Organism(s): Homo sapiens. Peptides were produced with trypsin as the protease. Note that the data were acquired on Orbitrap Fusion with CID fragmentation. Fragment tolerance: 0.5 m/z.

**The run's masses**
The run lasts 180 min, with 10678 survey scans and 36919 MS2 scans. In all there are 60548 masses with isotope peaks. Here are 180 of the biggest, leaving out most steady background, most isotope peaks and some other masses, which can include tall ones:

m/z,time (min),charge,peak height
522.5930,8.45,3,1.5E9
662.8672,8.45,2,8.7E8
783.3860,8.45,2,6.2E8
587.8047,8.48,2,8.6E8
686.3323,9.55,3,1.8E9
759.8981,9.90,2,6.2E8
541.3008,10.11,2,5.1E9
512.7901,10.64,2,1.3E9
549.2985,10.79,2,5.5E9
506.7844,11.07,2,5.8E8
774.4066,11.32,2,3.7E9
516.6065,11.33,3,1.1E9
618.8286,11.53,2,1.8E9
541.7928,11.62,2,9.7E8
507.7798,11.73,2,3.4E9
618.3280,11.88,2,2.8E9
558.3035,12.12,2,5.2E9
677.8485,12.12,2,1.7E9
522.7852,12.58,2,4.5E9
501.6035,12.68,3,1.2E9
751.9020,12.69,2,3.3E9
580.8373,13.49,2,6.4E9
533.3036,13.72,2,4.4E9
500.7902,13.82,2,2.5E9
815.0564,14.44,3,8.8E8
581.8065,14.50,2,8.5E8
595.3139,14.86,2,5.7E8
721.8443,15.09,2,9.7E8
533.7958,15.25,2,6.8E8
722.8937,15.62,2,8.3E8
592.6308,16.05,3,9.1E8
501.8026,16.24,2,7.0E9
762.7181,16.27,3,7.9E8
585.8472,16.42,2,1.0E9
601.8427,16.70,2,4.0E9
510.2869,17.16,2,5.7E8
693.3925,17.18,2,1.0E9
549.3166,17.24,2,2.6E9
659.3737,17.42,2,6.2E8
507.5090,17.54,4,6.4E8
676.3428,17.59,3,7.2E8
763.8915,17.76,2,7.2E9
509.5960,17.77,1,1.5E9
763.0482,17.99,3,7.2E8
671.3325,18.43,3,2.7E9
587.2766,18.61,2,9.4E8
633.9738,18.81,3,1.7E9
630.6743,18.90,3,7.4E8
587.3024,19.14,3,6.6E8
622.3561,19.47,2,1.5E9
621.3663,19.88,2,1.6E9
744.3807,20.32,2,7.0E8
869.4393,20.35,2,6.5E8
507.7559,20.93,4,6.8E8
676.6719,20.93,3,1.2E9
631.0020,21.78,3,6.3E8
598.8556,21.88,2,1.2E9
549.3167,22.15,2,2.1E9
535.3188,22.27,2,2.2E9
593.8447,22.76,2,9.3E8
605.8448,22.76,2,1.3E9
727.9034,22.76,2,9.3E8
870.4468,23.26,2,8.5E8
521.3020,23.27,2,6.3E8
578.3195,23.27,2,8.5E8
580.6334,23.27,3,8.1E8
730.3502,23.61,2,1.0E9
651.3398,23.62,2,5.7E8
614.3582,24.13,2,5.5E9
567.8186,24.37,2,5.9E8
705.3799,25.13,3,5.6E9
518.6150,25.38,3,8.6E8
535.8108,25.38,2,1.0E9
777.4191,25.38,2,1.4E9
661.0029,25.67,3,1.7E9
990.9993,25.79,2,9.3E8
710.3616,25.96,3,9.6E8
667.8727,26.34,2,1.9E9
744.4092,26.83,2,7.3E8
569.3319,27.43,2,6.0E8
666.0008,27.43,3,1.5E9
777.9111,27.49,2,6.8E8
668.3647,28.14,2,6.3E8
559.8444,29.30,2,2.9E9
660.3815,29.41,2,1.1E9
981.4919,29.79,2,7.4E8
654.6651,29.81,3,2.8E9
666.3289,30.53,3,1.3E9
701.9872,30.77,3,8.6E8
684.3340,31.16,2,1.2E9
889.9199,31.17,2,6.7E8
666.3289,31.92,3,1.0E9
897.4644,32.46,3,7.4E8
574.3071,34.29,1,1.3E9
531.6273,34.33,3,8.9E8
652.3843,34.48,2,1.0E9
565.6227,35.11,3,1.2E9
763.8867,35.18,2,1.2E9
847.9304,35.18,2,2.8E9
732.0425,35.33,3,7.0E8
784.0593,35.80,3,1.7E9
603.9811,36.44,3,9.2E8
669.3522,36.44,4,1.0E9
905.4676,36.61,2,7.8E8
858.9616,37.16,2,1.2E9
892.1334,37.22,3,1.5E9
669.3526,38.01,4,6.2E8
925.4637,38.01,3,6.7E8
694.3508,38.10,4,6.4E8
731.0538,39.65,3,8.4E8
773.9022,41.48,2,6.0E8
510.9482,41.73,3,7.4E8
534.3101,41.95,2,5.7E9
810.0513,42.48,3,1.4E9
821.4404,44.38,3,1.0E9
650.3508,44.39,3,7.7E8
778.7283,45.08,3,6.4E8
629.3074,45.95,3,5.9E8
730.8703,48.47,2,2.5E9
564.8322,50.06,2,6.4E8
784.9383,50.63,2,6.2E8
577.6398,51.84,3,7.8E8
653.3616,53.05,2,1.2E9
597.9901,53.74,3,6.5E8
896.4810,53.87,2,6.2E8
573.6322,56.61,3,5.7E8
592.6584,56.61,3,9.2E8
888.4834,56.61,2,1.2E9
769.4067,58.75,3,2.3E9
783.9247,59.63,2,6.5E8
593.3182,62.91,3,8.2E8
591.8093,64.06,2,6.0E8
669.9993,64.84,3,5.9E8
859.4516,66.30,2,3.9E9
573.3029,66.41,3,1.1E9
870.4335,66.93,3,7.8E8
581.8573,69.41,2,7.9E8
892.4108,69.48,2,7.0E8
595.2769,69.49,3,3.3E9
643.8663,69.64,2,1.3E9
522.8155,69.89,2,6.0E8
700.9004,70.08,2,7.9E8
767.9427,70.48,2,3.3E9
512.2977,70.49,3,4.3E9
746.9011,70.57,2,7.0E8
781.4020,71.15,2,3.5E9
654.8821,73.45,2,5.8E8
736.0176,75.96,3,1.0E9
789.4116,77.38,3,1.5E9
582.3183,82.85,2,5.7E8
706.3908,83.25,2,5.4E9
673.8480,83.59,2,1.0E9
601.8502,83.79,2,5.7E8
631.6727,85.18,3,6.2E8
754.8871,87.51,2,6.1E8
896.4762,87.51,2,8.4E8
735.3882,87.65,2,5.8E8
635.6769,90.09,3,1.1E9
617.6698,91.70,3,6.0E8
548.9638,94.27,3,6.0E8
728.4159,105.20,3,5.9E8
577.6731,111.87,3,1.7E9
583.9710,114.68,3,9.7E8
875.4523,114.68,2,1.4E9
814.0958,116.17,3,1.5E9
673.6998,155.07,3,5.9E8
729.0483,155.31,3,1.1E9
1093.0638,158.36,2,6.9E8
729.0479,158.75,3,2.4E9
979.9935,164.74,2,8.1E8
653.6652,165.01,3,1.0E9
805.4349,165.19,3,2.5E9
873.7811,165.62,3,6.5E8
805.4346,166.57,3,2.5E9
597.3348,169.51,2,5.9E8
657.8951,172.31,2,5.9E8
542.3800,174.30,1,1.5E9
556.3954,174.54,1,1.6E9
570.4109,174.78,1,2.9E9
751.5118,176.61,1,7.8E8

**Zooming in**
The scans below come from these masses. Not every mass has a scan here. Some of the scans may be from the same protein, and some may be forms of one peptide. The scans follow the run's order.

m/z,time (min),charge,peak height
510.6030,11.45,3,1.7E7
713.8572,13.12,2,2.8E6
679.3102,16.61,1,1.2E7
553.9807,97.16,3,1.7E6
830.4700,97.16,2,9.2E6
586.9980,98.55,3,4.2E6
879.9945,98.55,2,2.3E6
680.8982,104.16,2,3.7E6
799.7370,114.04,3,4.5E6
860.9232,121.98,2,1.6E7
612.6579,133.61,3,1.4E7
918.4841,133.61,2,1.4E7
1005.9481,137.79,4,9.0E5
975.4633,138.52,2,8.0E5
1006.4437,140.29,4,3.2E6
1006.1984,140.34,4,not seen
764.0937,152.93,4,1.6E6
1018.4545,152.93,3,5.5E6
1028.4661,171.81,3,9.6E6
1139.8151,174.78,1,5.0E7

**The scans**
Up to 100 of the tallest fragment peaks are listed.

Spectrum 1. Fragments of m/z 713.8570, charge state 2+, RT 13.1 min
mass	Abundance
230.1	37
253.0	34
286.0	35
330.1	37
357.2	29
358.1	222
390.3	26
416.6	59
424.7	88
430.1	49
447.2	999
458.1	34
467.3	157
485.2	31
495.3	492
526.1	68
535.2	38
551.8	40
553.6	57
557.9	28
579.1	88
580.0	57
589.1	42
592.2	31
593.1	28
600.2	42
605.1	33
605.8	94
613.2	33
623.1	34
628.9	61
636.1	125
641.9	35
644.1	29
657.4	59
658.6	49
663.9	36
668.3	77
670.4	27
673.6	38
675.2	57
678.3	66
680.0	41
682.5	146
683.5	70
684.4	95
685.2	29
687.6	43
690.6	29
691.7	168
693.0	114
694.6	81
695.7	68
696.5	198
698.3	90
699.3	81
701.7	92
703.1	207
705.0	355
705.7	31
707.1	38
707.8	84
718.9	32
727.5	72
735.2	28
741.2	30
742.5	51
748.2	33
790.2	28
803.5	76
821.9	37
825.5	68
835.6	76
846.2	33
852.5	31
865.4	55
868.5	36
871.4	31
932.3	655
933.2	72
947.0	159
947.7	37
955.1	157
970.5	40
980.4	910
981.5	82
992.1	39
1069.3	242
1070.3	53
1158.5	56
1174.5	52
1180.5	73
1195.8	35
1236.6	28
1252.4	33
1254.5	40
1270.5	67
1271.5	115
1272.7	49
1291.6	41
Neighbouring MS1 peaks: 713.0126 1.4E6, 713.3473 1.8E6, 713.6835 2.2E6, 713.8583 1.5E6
What each peak is: y4 = 390.3, y5 +G = 447.2, y7 +LD = 675.2, y9 +PC[Carbamidomethyl] = 932.3, y10 +H = 1069.3, b1 +[TMT6plex]-Q = 358.1, b2 +H = 495.3, b5 +PC[Carbamidomethyl]L = 865.4, b6 +D = 980.4, b10 = 1252.4, y5-NH3 = 430.1, a1 = 330.1, a2 = 467.3, precursor-H2O²⁺ = 705.0, y9 isotope = 933.2, b6 isotope = 981.5, y10 isotope = 1070.3
Ranking:
1. [TMT6plex]-QHPC[Carbamidomethyl]LDGSAGR, 0.99

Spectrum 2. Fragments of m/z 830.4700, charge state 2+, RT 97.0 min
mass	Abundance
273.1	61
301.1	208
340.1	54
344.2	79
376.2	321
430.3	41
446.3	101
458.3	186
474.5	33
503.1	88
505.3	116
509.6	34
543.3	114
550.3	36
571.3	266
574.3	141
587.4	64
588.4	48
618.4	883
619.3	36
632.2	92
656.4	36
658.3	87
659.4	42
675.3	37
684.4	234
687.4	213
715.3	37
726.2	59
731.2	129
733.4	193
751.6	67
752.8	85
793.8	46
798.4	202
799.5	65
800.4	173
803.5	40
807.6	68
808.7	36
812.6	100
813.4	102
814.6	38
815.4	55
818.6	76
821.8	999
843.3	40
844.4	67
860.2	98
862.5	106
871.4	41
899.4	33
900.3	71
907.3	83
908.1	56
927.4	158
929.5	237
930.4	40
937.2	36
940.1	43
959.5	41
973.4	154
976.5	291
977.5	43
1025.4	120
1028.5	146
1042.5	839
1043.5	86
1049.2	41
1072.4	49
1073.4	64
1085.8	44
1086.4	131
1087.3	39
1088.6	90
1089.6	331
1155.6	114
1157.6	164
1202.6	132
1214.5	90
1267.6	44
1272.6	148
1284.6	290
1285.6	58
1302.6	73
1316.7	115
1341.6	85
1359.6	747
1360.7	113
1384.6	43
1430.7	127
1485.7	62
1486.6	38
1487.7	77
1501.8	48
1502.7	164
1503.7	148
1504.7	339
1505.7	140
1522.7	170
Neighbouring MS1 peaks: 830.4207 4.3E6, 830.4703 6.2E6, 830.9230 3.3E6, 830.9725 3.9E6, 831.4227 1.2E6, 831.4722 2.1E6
What each peak is: y1 +K[TMT6plex] = 376.2, y2 +E = 505.3, y3 +L = 618.4, y4 +D = 733.4, y5 +E = 862.5, y6 +N = 976.5, y7 +L = 1089.6, y8 +L = 1202.6, y9 +N = 1316.7, b1 +[TMT6plex]-N = 344.2, b2 +N = 458.3, b3 +L = 571.3, b4 +L = 684.4, b5 +N = 798.4, b6 +E = 927.4, b7 +D = 1042.5, b8 +L = 1155.6, b9 +E = 1284.6, y4-H2O = 715.3, y5-H2O = 844.4, y6-NH3 = 959.5, b7-NH3 = 1025.4, b9-NH3 = 1267.6, a2 = 430.3, a3 = 543.3, a4 = 656.4, precursor-H2O²⁺ = 821.8, y3 isotope = 619.3, b5 isotope = 799.5, y6 isotope = 977.5, b7 isotope = 1043.5, b9 isotope = 1285.6
Ranking:
1. [TMT6plex]-NNLLNEDLEK[TMT6plex], 0.99

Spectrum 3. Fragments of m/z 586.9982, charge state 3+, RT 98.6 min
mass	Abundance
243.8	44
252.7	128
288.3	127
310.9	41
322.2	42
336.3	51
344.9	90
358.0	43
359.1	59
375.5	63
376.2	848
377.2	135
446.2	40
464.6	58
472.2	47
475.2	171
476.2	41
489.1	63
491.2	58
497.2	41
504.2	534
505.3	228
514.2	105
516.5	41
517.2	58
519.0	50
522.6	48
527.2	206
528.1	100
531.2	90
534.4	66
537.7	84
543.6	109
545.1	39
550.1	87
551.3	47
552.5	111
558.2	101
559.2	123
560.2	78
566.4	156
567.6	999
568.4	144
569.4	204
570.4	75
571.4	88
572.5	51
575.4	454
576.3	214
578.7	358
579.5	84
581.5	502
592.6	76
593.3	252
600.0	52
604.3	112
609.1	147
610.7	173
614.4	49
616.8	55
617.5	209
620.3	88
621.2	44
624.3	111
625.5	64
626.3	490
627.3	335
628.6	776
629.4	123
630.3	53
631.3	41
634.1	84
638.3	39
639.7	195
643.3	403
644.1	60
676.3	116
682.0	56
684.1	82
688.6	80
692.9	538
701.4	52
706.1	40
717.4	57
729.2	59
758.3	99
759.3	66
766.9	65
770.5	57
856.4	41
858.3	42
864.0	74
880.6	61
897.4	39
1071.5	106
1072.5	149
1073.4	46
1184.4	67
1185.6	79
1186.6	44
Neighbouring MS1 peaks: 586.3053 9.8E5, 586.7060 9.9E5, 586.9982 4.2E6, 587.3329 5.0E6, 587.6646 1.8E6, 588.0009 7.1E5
What each peak is: y1 +K[TMT6plex] = 376.2, y2 +Q = 504.2, y2²⁺ = 252.7, y3 +A = 575.4, y3²⁺ = 288.3, y8²⁺ = 567.6, y9²⁺ +V = 616.8, b5 = 527.2, b6 +V = 626.3, b10 = 1071.5, b12²⁺ +IA = 628.6, y3-NH3 or y8-H2O²⁺ = 558.2, y1 isotope = 377.2, y2 isotope = 505.3, y3 isotope = 576.3
Ranking:
1. LNVAEVTQSEIAQK[TMT6plex], 0.99

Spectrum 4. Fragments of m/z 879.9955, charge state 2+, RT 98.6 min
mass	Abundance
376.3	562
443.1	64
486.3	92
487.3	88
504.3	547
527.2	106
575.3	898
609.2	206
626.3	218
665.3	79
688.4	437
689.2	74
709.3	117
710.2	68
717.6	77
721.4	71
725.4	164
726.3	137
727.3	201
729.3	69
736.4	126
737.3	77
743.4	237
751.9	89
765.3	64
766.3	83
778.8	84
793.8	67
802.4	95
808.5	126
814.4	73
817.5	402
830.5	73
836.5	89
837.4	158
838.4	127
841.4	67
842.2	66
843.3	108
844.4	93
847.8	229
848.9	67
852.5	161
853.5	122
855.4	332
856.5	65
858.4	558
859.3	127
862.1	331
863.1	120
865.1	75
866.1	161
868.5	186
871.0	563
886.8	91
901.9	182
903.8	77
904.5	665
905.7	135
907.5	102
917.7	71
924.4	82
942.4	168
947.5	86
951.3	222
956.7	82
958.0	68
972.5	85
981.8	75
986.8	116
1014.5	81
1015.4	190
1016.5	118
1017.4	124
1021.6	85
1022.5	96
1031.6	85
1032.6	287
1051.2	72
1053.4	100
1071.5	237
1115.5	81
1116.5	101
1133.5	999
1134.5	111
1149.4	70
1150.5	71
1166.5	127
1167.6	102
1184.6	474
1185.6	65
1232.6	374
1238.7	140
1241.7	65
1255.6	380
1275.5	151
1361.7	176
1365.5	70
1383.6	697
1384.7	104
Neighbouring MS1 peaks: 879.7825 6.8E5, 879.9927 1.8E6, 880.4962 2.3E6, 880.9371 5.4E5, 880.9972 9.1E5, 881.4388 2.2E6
The same neutral mass as scan 3, at another charge and at about the same time. Recurring here: scan 3's b5, b6, b10, y1, y2 and y3.
What each peak is: y1 +K[TMT6plex] = 376.3, y2 +Q = 504.3, y3 +A = 575.3, y4 +I = 688.4, y5 +E = 817.5, y6 +S = 904.5, y7 +Q = 1032.6, y8 +T = 1133.5, y9 +V = 1232.6, y10 +E = 1361.7, b5 = 527.2, b6 +V = 626.3, b7 +T = 727.3, b8 +Q = 855.4, b9 +S = 942.4, b10 +E = 1071.5, b11 +I = 1184.6, b12 +A = 1255.6, b13 +Q = 1383.6, y2-H2O = 486.3, y7-H2O = 1014.5, y8-H2O = 1115.5, y8-NH3 = 1116.5, y13-H2O²⁺ = 814.4, b6-NH3 = 609.2, b7-H2O = 709.3, b8-H2O = 837.4, b9-H2O = 924.4, b10-H2O = 1053.4, b11-H2O = 1166.5, b13-H2O = 1365.5, precursor-H2O²⁺ = 871.0, b7-H2O isotope = 710.2, b8 isotope = 856.5, y8 isotope = 1134.5, b11 isotope = 1185.6, b13 isotope = 1384.7
Ranking:
1. LNVAEVTQSEIAQK[TMT6plex], 0.99

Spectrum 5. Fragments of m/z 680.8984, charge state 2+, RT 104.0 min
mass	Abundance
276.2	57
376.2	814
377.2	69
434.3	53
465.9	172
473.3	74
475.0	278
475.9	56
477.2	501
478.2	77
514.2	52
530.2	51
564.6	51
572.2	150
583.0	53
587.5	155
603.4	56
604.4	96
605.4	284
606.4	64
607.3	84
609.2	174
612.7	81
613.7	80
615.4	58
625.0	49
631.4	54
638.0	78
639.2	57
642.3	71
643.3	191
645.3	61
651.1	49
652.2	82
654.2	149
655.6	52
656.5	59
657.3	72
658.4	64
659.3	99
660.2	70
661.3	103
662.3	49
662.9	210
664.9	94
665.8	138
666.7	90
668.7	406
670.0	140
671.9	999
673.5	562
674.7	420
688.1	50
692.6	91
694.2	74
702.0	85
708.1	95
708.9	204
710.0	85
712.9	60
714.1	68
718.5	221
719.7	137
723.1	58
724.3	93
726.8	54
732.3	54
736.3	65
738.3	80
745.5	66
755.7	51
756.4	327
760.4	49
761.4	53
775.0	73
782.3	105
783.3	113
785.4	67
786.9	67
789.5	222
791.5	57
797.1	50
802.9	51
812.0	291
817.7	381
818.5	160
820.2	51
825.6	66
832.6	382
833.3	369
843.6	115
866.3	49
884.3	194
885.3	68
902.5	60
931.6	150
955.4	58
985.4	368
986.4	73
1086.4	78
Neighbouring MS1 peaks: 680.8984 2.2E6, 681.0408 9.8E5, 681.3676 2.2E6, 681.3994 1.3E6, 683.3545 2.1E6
What each peak is: y1 +K[TMT6plex] = 376.2, y2 +T = 477.2, y3 +Q = 605.4, y4 +L = 718.5, y5 +A = 789.5, y6 +L = 902.5, b5 = 572.2, b6 +A = 643.3, b7 +L = 756.4, b8 +Q = 884.3, b9 +T = 985.4, b7-H2O = 738.3, b8-H2O = 866.3, precursor-H2O²⁺ = 671.9, y1 isotope = 377.2, y2 isotope = 478.2, y3 isotope = 606.4, b8 isotope = 885.3, b9 isotope = 986.4
Ranking:
1. DTELLALQTK[TMT6plex], 0.99

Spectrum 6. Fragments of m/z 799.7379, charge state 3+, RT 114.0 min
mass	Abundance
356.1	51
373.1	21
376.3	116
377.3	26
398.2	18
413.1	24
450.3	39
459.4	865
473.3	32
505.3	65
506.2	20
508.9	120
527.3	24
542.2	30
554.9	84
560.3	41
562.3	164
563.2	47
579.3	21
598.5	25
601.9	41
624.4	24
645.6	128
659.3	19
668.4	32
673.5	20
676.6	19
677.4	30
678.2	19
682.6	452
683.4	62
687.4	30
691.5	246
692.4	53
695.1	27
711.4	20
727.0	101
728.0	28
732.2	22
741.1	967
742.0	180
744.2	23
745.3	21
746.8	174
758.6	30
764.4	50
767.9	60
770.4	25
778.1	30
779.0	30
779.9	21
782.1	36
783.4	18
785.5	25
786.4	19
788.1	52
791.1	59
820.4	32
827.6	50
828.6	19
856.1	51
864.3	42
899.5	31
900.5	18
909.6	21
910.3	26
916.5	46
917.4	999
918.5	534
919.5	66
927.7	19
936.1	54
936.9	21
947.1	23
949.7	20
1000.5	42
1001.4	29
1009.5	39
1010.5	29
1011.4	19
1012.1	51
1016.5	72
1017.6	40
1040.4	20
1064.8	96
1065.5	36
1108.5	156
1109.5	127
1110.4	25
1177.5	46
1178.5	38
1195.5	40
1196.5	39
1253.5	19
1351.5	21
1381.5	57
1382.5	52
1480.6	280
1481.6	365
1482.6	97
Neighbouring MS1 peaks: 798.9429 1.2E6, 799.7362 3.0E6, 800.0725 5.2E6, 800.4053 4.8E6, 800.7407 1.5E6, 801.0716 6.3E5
What each peak is: y1 +K[TMT6plex] = 376.3, y2 +E = 505.3, y3 +G = 562.3, y5 +EE = 820.4, y6 +P = 917.4, y6²⁺ = 459.4, y7 +V = 1016.5, y7²⁺ = 508.9, y9²⁺ +SW = 645.6, y14²⁺ = 856.1, y15²⁺ +C[Carbamidomethyl] = 936.1, y16²⁺ +E = 1000.5, y17²⁺ +Q = 1064.8, b4 = 398.2, b5 +E = 527.3, b6 +C[Carbamidomethyl] = 687.4, b7 +G = 744.2, b10 +PPA = 1009.5, b11 +V = 1108.5, b11²⁺ = 554.9, b12 +S = 1195.5, b14 +WV = 1480.6, b14²⁺ = 741.1, b12-H2O = 1177.5, b13-H2O²⁺ = 682.6, b13²⁺ or y4 = 691.5, y1 isotope = 377.3, y2 isotope = 506.2, y3 isotope = 563.2, b10 isotope = 1010.5, y7 isotope = 1017.6, b11 isotope = 1109.5
Ranking:
1. VAVQEC[Carbamidomethyl]GPPAVSWVPEEGEK[TMT6plex], 0.99

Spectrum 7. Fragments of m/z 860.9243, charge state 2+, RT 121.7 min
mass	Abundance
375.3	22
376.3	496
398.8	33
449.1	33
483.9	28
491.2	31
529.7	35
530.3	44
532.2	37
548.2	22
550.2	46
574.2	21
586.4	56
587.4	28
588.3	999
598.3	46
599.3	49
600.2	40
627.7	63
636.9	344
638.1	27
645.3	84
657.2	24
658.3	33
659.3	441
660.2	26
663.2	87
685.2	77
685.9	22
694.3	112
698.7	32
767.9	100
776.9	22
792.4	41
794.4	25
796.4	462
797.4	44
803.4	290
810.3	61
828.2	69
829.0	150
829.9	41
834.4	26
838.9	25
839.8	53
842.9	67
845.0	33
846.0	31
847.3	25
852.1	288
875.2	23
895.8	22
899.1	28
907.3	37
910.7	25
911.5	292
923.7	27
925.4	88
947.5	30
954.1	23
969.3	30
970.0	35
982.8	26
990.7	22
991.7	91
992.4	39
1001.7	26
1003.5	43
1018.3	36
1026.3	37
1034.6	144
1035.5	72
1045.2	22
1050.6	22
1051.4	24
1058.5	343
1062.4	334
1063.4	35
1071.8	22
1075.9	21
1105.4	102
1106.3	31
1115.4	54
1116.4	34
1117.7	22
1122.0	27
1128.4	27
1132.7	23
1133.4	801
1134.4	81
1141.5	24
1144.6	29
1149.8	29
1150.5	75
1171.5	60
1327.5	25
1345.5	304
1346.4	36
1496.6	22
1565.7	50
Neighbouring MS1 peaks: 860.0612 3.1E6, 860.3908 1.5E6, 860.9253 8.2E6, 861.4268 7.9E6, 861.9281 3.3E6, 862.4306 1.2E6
What each peak is: y1 +K[TMT6plex] = 376.3, y2 +D = 491.2, y3 +P = 588.3, y4 +A = 659.3, y5 +H = 796.4, y6 +D = 911.5, y7 +F = 1058.5, y8 +L = 1171.5, y9²⁺ +T = 636.9, y10²⁺ +D = 694.3, y11²⁺ +F = 767.9, y12²⁺ +A = 803.4, b4 = 449.1, b5 +T = 550.2, b6 +L = 663.2, b7 +F = 810.3, b8 +D = 925.4, b9 +H = 1062.4, b10 +A = 1133.4, b12 +PD = 1345.5, b5-H2O = 532.2, b6-H2O = 645.3, b8-H2O = 907.3, b10-H2O = 1115.4, b12-H2O = 1327.5, a10 = 1105.4, precursor-H2O²⁺ = 852.1, y4 isotope = 660.2, y5 isotope = 797.4, b9 isotope = 1063.4, b10-H2O isotope = 1116.4, b10 isotope = 1134.4, b12 isotope = 1346.4
Ranking:
1. DAFDTLFDHAPDK[TMT6plex], 0.99

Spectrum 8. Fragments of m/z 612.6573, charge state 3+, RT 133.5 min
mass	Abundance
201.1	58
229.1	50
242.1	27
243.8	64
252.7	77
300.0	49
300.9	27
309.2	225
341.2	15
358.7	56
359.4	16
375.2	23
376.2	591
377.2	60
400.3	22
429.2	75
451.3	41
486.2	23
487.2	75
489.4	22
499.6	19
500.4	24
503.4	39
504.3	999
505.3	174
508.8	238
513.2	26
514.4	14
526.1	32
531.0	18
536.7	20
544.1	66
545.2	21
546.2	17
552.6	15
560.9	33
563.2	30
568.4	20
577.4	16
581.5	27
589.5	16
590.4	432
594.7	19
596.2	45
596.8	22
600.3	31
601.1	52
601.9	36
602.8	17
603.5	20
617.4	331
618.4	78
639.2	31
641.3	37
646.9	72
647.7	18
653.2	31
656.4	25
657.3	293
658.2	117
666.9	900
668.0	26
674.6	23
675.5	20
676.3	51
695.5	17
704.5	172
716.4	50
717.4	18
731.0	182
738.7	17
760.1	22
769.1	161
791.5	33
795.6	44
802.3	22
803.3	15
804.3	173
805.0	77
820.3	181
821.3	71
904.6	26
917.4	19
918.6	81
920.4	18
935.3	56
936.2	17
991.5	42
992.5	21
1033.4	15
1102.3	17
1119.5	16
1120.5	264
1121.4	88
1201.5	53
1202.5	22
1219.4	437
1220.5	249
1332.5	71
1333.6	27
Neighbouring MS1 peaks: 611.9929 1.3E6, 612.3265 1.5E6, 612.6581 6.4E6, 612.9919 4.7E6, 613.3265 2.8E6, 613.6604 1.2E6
What each peak is: y1 +K[TMT6plex] = 376.2, y2 +Q = 504.3, y3 +L = 617.4, y3²⁺ = 309.2, y4 +V = 716.4, y7²⁺ +DGQ = 508.8, y8²⁺ +Y = 590.4, y9²⁺ +L = 646.9, y10²⁺ +D = 704.5, y11²⁺ +E = 769.1, y12²⁺ +A = 804.3, b2 +DL = 229.1, b3 +A = 300.0, b4 +E = 429.2, b5 +D = 544.1, b6 +L = 657.3, b7 +Y = 820.3, b8 +D = 935.3, b10 +GQ = 1120.5, b10²⁺ = 560.9, b11 +V = 1219.4, b12 +L = 1332.5, b12²⁺ = 666.9, b13²⁺ +Q = 731.0, y2-NH3 = 487.2, y3-NH3 = 600.3, b11-H2O = 1201.5, a2 = 201.1, y1 isotope = 377.2, y2 isotope = 505.3, b5 isotope = 545.2, y3 isotope = 618.4, b6 isotope = 658.2, y4 isotope = 717.4, b7 isotope = 821.3, b8 isotope = 936.2, b10 isotope = 1121.4, b11 isotope = 1220.5, b12 isotope = 1333.6
Ranking:
1. DLAEDLYDGQVLQK[TMT6plex], 0.99

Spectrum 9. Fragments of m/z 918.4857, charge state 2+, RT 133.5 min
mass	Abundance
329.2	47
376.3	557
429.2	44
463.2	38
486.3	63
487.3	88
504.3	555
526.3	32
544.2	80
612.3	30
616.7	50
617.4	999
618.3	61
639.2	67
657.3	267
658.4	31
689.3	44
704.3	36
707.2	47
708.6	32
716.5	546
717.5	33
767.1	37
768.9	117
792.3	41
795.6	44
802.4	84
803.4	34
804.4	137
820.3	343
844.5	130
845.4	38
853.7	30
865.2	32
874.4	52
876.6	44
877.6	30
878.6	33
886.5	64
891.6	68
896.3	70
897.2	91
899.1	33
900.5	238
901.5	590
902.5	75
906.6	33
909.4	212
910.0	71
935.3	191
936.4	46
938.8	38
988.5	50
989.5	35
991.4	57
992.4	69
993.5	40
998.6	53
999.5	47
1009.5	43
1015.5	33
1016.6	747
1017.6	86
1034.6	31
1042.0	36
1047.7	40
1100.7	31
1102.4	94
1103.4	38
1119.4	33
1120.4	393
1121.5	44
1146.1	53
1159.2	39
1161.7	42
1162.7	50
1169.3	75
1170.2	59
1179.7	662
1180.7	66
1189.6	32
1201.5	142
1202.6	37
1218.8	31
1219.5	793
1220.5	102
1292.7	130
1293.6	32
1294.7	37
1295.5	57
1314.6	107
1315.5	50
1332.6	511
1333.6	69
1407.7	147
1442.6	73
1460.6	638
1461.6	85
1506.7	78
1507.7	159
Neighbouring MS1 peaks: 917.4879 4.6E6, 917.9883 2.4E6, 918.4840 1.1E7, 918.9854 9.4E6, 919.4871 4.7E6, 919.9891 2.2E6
The same neutral mass as scan 8, at another charge and at about the same time. The peaks in common include scan 8's b11, b12, y1, y2, y3, y4, y11²⁺ and y12²⁺.
What each peak is: y1 +K[TMT6plex] = 376.3, y2 +Q = 504.3, y3 +L = 617.4, y4 +V = 716.5, y5 +Q = 844.5, y6 +G = 901.5, y7 +D = 1016.6, y8 +Y = 1179.7, y9 +L = 1292.7, y10 +D = 1407.7, y11²⁺ +E = 768.9, y12²⁺ +A = 804.4, b4 = 429.2, b5 +D = 544.2, b6 +L = 657.3, b7 +Y = 820.3, b8 +D = 935.3, b9 +G = 992.4, b10 +Q = 1120.4, b11 +V = 1219.5, b12 +L = 1332.6, b13 +Q = 1460.6, y2-H2O = 486.3, y2-NH3 = 487.3, y7-H2O = 998.6, y8-H2O = 1161.7, b6-H2O = 639.2, b7-H2O = 802.4, b10-H2O = 1102.4, b11-H2O = 1201.5, b12-H2O = 1314.6, b13-H2O = 1442.6, a7 = 792.3, precursor-H2O²⁺ = 909.4, y3 isotope = 618.3, b6 isotope = 658.4, y4 isotope = 717.5, b7-H2O isotope = 803.4, y5 isotope = 845.4, y6 isotope = 902.5, b8 isotope = 936.4, b9 isotope = 993.5, y7 isotope = 1017.6, b10 isotope = 1121.5, y8 isotope = 1180.7, b11 isotope = 1220.5, y9 isotope = 1293.6, b12 isotope = 1333.6, b13 isotope = 1461.6
Ranking:
1. DLAEDLYDGQVLQK[TMT6plex], 0.99

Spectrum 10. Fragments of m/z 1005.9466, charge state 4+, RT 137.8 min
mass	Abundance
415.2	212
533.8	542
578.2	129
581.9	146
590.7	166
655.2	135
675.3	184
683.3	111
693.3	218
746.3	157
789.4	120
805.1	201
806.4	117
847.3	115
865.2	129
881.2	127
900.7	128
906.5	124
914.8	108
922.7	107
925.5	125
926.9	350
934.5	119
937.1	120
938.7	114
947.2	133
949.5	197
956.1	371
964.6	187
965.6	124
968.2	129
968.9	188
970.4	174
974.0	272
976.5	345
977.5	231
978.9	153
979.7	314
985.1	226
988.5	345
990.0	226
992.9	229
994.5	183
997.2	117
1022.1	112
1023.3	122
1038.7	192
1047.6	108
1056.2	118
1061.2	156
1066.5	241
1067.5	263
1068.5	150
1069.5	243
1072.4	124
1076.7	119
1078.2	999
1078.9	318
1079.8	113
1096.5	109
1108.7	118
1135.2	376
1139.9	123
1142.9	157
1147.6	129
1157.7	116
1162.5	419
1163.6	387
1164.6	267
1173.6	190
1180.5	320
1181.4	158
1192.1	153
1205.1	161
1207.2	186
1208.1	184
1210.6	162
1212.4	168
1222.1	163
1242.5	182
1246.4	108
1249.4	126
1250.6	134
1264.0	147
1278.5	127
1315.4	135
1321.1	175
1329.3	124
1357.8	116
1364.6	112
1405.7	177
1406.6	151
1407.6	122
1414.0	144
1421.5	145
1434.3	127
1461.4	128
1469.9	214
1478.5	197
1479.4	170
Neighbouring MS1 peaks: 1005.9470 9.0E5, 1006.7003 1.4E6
What each peak is: y3 +DSK[TMT6plex] = 578.2, y4 +D = 693.3, y7 +PFE = 1066.5, y7²⁺ = 533.8, y8 +N = 1180.5, y17²⁺ = 956.1, y19²⁺ +PF = 1078.2, y20²⁺ +N = 1135.2, y22²⁺ +SG = 1207.2, b2 +[TMT6plex]-GQ = 415.2, b4 +PY = 675.3, b5 +A = 746.3, b7 +TE = 976.5, b8 +W = 1162.5, b10 +SD = 1364.6, b17²⁺ = 1056.2, b7 isotope = 977.5, y8 isotope = 1181.4
Ranking:
1. [TMT6plex]-GQPYATEWSDDESGNPFGGSETNGGANPFEDDSK[TMT6plex], 0.99

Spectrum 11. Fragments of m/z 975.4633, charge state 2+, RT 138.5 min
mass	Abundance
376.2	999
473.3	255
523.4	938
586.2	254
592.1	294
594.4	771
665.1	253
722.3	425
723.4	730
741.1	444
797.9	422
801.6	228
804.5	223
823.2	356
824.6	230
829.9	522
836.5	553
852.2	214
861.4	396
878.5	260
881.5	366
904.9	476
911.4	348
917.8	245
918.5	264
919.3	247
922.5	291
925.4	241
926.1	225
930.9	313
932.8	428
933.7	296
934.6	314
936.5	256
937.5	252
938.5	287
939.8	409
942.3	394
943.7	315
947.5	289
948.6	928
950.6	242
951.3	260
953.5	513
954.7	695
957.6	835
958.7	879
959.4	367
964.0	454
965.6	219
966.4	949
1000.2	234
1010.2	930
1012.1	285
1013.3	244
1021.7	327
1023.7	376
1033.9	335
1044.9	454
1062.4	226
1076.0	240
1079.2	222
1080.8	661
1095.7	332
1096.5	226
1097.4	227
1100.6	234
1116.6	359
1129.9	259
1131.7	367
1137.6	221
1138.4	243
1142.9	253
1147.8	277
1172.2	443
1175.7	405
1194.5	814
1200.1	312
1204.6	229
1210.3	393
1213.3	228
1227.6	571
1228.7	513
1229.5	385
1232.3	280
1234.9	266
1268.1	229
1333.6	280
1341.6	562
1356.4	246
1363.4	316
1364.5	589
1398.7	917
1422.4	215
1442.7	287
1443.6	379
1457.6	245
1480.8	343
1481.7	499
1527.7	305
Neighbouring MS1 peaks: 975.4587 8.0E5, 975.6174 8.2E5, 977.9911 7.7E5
What each peak is: y1 +K[TMT6plex] = 376.2, y2 +F = 523.4, y3 +A = 594.4, y4 +E = 723.4, y5 +L = 836.5, y6 +E = 965.6, y8 +ND = 1194.5, y9 +F = 1341.6, y10 +G = 1398.7, y11 +E = 1527.7, y12²⁺ +M = 829.9, y13²⁺ +Y = 911.4, b10 = 1227.6, b11 +E = 1356.4, y6-H2O = 947.5, b5-NH3 = 592.1, b9-H2O = 1096.5, b9-NH3 = 1097.4, precursor-H2O²⁺ = 966.4, b10 isotope = 1228.7
Ranking:
1. QYMEGFNDELEAFK[TMT6plex], 0.99

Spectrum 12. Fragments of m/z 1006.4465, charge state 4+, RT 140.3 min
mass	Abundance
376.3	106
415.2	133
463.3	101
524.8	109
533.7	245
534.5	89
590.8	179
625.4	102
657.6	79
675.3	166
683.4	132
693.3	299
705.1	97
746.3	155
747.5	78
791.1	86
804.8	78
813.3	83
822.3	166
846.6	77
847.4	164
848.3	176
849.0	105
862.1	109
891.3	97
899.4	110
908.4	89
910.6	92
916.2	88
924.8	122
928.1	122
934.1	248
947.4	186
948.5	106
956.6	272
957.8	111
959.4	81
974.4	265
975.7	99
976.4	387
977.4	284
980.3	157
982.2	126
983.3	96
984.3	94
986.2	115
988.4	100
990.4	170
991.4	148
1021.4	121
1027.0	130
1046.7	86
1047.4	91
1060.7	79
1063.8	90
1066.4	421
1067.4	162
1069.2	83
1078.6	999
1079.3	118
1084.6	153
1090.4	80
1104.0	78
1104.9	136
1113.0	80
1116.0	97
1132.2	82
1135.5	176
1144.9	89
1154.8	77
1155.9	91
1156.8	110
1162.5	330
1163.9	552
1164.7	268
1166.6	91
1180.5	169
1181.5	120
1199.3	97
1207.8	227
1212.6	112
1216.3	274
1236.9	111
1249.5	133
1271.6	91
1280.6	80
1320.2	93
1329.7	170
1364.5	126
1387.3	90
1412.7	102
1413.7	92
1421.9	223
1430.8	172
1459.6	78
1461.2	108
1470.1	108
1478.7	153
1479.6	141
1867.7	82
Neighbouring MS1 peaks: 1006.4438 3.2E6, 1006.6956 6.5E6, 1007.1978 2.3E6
What each peak is: y1 +K[TMT6plex] = 376.3, y2 +S = 463.3, y4 +DD = 693.3, y5 +E = 822.3, y7 +PF = 1066.4, y7²⁺ = 533.7, y8 +N = 1180.5, y8²⁺ = 590.8, y15²⁺ = 899.4, y17²⁺ +GG = 956.6, y19²⁺ +PF = 1078.6, y20²⁺ +N = 1135.5, y21²⁺ +G = 1163.9, y22²⁺ +S = 1207.8, y24²⁺ +DE = 1329.7, y25²⁺ +D = 1387.3, y26²⁺ +S = 1430.8, b2 +[TMT6plex]-GQ = 415.2, b4 +PY = 675.3, b5 +A = 746.3, b6 +T = 847.4, b7 +E = 976.4, b8 +W = 1162.5, b9 +S = 1249.5, b10 +D = 1364.5, b12²⁺ +DE = 804.8, b18²⁺ = 1084.6, b19²⁺ +G = 1113.0, b22²⁺ +SET = 1271.6, b27²⁺ = 1478.7, y21-H2O²⁺ = 1154.8, b7-NH3 = 959.4, b19-H2O²⁺ = 1104.0, b26-H2O²⁺ = 1412.7, b5 isotope = 747.5, b7 isotope = 977.4, y7 isotope = 1067.4, y8 isotope = 1181.5
Ranking:
1. [TMT6plex]-GQPYATEWSDDESGNPFGGSETN[Deamidated]GGANPFEDDSK[TMT6plex] picked at isotope +1, 0.85

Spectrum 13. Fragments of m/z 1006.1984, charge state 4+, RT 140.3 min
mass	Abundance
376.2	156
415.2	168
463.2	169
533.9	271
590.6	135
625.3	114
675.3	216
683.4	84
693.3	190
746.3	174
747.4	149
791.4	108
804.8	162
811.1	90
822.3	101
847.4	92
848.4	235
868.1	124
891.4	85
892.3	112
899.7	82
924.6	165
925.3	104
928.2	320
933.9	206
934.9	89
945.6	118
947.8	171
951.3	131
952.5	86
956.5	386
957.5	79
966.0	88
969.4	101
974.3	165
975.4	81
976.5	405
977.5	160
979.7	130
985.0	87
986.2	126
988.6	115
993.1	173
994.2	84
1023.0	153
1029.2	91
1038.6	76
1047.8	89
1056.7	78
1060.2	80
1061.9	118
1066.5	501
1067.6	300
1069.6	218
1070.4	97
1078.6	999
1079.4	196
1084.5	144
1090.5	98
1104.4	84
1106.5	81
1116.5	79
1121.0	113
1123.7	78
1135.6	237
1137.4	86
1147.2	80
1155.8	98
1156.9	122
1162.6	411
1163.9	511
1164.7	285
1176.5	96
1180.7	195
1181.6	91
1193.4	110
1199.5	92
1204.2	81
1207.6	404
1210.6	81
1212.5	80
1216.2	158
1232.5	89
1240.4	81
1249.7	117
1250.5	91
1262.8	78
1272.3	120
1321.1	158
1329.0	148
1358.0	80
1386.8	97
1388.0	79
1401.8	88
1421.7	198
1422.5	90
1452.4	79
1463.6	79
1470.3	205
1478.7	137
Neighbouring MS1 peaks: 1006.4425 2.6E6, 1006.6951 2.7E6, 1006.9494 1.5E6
Against scan 10, this peptide measures about 1.01 Da heavier. The peaks in common include that scan's y4, y7, y7²⁺, y8, y17²⁺, y19²⁺, y20²⁺ and y22²⁺.
What each peak is: y1 +K[TMT6plex] = 376.2, y2 +S = 463.2, y4 +DD = 693.3, y5 +E = 822.3, y6 +F = 969.4, y7 +P = 1066.5, y7²⁺ = 533.9, y8 +N = 1180.7, y13²⁺ = 791.4, y16²⁺ +GSE = 928.2, y17²⁺ +G = 956.5, y19²⁺ +PF = 1078.6, y20²⁺ +N = 1135.6, y21²⁺ +G = 1163.9, y22²⁺ +S = 1207.6, y23²⁺ +E = 1272.3, b2 +[TMT6plex]-GQ = 415.2, b4 +PY = 675.3, b5 +A = 746.3, b6 +T = 847.4, b7 +E = 976.5, b8 +W = 1162.6, b9 +S = 1249.7, b18²⁺ = 1084.5, b23²⁺ = 1329.0, b24²⁺ +G = 1358.0, b27²⁺ +GAN = 1478.7, y12-NH3 = 1463.6, b26²⁺ or y26-H2O²⁺ = 1421.7, b7 isotope = 977.5, y7 isotope = 1067.6, y8 isotope = 1181.6, b9 isotope = 1250.5
Ranking:
1. [TMT6plex]-GQPYATEWSDDESGNPFGGSETN[Deamidated]GGANPFEDDSK[TMT6plex], 0.90

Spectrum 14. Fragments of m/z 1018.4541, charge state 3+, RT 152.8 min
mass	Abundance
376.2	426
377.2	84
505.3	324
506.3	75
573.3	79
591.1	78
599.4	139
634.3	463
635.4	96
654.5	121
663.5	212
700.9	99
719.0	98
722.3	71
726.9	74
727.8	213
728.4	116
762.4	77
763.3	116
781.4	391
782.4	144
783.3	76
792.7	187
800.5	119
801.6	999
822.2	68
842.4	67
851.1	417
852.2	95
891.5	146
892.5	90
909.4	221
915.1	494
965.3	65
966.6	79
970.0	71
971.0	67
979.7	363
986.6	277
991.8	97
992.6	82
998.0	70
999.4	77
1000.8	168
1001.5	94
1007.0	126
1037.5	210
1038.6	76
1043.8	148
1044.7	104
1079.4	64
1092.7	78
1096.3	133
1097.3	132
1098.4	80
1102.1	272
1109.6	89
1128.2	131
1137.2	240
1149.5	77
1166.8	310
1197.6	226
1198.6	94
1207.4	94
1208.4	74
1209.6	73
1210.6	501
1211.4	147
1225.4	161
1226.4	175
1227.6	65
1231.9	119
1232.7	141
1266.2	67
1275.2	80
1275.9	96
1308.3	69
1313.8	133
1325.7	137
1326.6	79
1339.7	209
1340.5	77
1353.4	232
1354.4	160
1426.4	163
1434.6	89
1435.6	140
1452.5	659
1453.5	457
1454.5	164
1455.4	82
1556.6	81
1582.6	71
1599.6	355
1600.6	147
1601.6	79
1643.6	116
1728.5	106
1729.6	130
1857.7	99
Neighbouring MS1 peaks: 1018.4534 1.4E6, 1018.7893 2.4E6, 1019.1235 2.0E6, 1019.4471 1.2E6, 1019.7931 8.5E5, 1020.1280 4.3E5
What each peak is: y1 +K[TMT6plex] = 376.2, y2 +E = 505.3, y3 +E = 634.3, y4 +F = 781.4, y5 +Q = 909.4, y6 +Q = 1037.5, y7 +C[Carbamidomethyl] = 1197.6, y7²⁺ = 599.4, y8 +Q = 1325.7, y8²⁺ = 663.5, y9²⁺ +E = 727.8, y10²⁺ +F = 801.6, y11²⁺ +V = 851.1, y12²⁺ +Q = 915.1, y13²⁺ +E = 979.7, y15²⁺ +NM = 1102.1, y16²⁺ +E = 1166.8, y17²⁺ +M = 1231.9, y18²⁺ +Y = 1313.8, y20²⁺ +PQ = 1426.4, b5 = 591.1, b6 +M = 722.3, b8 +EN = 965.3, b9 +M = 1096.3, b10 +E = 1225.4, b11 +Q = 1353.4, b12 +V = 1452.5, b12²⁺ = 726.9, b13 +F = 1599.6, b13²⁺ = 800.5, b14 +E = 1728.5, b18²⁺ = 1137.2, b19²⁺ +F = 1210.6, b20²⁺ +E = 1275.2, b21²⁺ +E = 1339.7, y4-H2O = 763.3, y5-H2O = 891.5, b5-H2O = 573.3, b9-NH3 = 1079.4, b10-H2O = 1207.4, b12-H2O = 1434.6, b12-NH3 = 1435.6, b13-NH3 = 1582.6, b20-H2O²⁺ = 1266.2, y1 isotope = 377.2, y2 isotope = 506.3, y3 isotope = 635.4, y4 isotope = 782.4, y5-H2O isotope = 892.5, y6 isotope = 1038.6, y7 isotope = 1198.6, y8 isotope = 1326.6, b11 isotope = 1354.4, b12 isotope = 1453.5, b13 isotope = 1600.6, b14 isotope = 1729.6
Ranking:
1. TTPQYMENMEQVFEQC[Carbamidomethyl]QQFEEK[TMT6plex], 0.99

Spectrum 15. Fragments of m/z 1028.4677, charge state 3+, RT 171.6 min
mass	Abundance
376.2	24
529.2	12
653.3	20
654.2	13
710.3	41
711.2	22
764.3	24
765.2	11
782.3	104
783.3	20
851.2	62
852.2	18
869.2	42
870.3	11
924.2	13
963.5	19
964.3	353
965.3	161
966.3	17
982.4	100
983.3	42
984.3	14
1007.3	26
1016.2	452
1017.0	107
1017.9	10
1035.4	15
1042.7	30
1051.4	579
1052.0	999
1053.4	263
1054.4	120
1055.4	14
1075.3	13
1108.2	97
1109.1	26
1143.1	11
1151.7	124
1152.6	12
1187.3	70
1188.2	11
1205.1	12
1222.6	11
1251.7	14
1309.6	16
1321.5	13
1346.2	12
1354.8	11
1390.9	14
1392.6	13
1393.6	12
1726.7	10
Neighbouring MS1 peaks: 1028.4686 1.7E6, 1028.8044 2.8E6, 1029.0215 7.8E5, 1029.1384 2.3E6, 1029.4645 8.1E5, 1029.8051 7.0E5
What each peak is: y1 +K[TMT6plex] = 376.2, y3 +NY = 653.3, y4 +G = 710.3, y15²⁺ = 1016.2, y16²⁺ +A = 1051.4, y17²⁺ +L = 1108.2, y18²⁺ +S = 1151.7, b6 = 711.2, b7 +A = 782.3, b8 +S = 869.2, b9 +L = 982.4, b10 +A = 1053.4, b7-H2O = 764.3, b8-H2O = 851.2, b9-H2O = 964.3, b7-H2O isotope = 765.2, b7 isotope = 783.3, b8-H2O isotope = 852.2, b8 isotope = 870.3, b9-H2O isotope = 965.3, b9 isotope = 983.3, b10 isotope = 1054.4
Ranking:
1. [Acetyl]-SSSYDEASLAPEETTDSFWEVGNYK[TMT6plex], 0.90

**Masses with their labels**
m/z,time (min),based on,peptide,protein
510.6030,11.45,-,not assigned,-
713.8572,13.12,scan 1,[TMT6plex]-QHPC[Carbamidomethyl]LDGSAGR,SLC6A12
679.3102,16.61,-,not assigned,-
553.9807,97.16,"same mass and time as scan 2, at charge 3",[TMT6plex]-NNLLNEDLEK[TMT6plex],PACSIN1
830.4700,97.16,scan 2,[TMT6plex]-NNLLNEDLEK[TMT6plex],PACSIN1
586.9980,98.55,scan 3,LNVAEVTQSEIAQK[TMT6plex],PARVA
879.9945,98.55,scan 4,LNVAEVTQSEIAQK[TMT6plex],PARVA
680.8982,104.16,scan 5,DTELLALQTK[TMT6plex],ERC1
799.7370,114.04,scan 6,VAVQEC[Carbamidomethyl]GPPAVSWVPEEGEK[TMT6plex],SLC6A12
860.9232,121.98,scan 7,DAFDTLFDHAPDK[TMT6plex],PARVA (or a close relative)
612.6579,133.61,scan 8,DLAEDLYDGQVLQK[TMT6plex],PARVA
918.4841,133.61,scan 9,DLAEDLYDGQVLQK[TMT6plex],PARVA
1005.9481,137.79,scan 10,[TMT6plex]-GQPYATEWSDDESGNPFGGSETNGGANPFEDDSK[TMT6plex],PACSIN1
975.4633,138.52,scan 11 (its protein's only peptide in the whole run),QYMEGFNDELEAFK[TMT6plex],CDC37 (rests on one peptide)
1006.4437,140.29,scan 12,[TMT6plex]-GQPYATEWSDDESGNPFGGSETN[Deamidated]GGANPFEDDSK[TMT6plex] picked at isotope +1,PACSIN1
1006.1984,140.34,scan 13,[TMT6plex]-GQPYATEWSDDESGNPFGGSETN[Deamidated]GGANPFEDDSK[TMT6plex],PACSIN1
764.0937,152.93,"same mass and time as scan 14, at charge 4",TTPQYMENMEQVFEQC[Carbamidomethyl]QQFEEK[TMT6plex],PACSIN1
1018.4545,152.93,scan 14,TTPQYMENMEQVFEQC[Carbamidomethyl]QQFEEK[TMT6plex],PACSIN1
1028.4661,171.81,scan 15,[Acetyl]-SSSYDEASLAPEETTDSFWEVGNYK[TMT6plex],PACSIN1
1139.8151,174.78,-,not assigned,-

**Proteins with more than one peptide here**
- Scans 1 and 6: 2 peptides of Sodium- and chloride-dependent betaine transporter (SLC6A12, P48065). These scans cover residues 5-24 and 584-594 of its 614 residues.
- Scans 2, 10, 12, 13, 14 and 15: 4 peptides of Protein kinase C and casein kinase substrate in neurons protein 1 (PACSIN1, Q9BY11). These scans cover residues 2-26, 103-112, 219-240 and 353-386 of its 444 residues.
- Scans 3, 4, 7, 8 and 9: 3 peptides of Alpha-parvin (PARVA, Q9NVD7). These scans cover residues 118-131, 141-154 and 248-260 of its 372 residues. 1 of the peptides could also come from a close relative.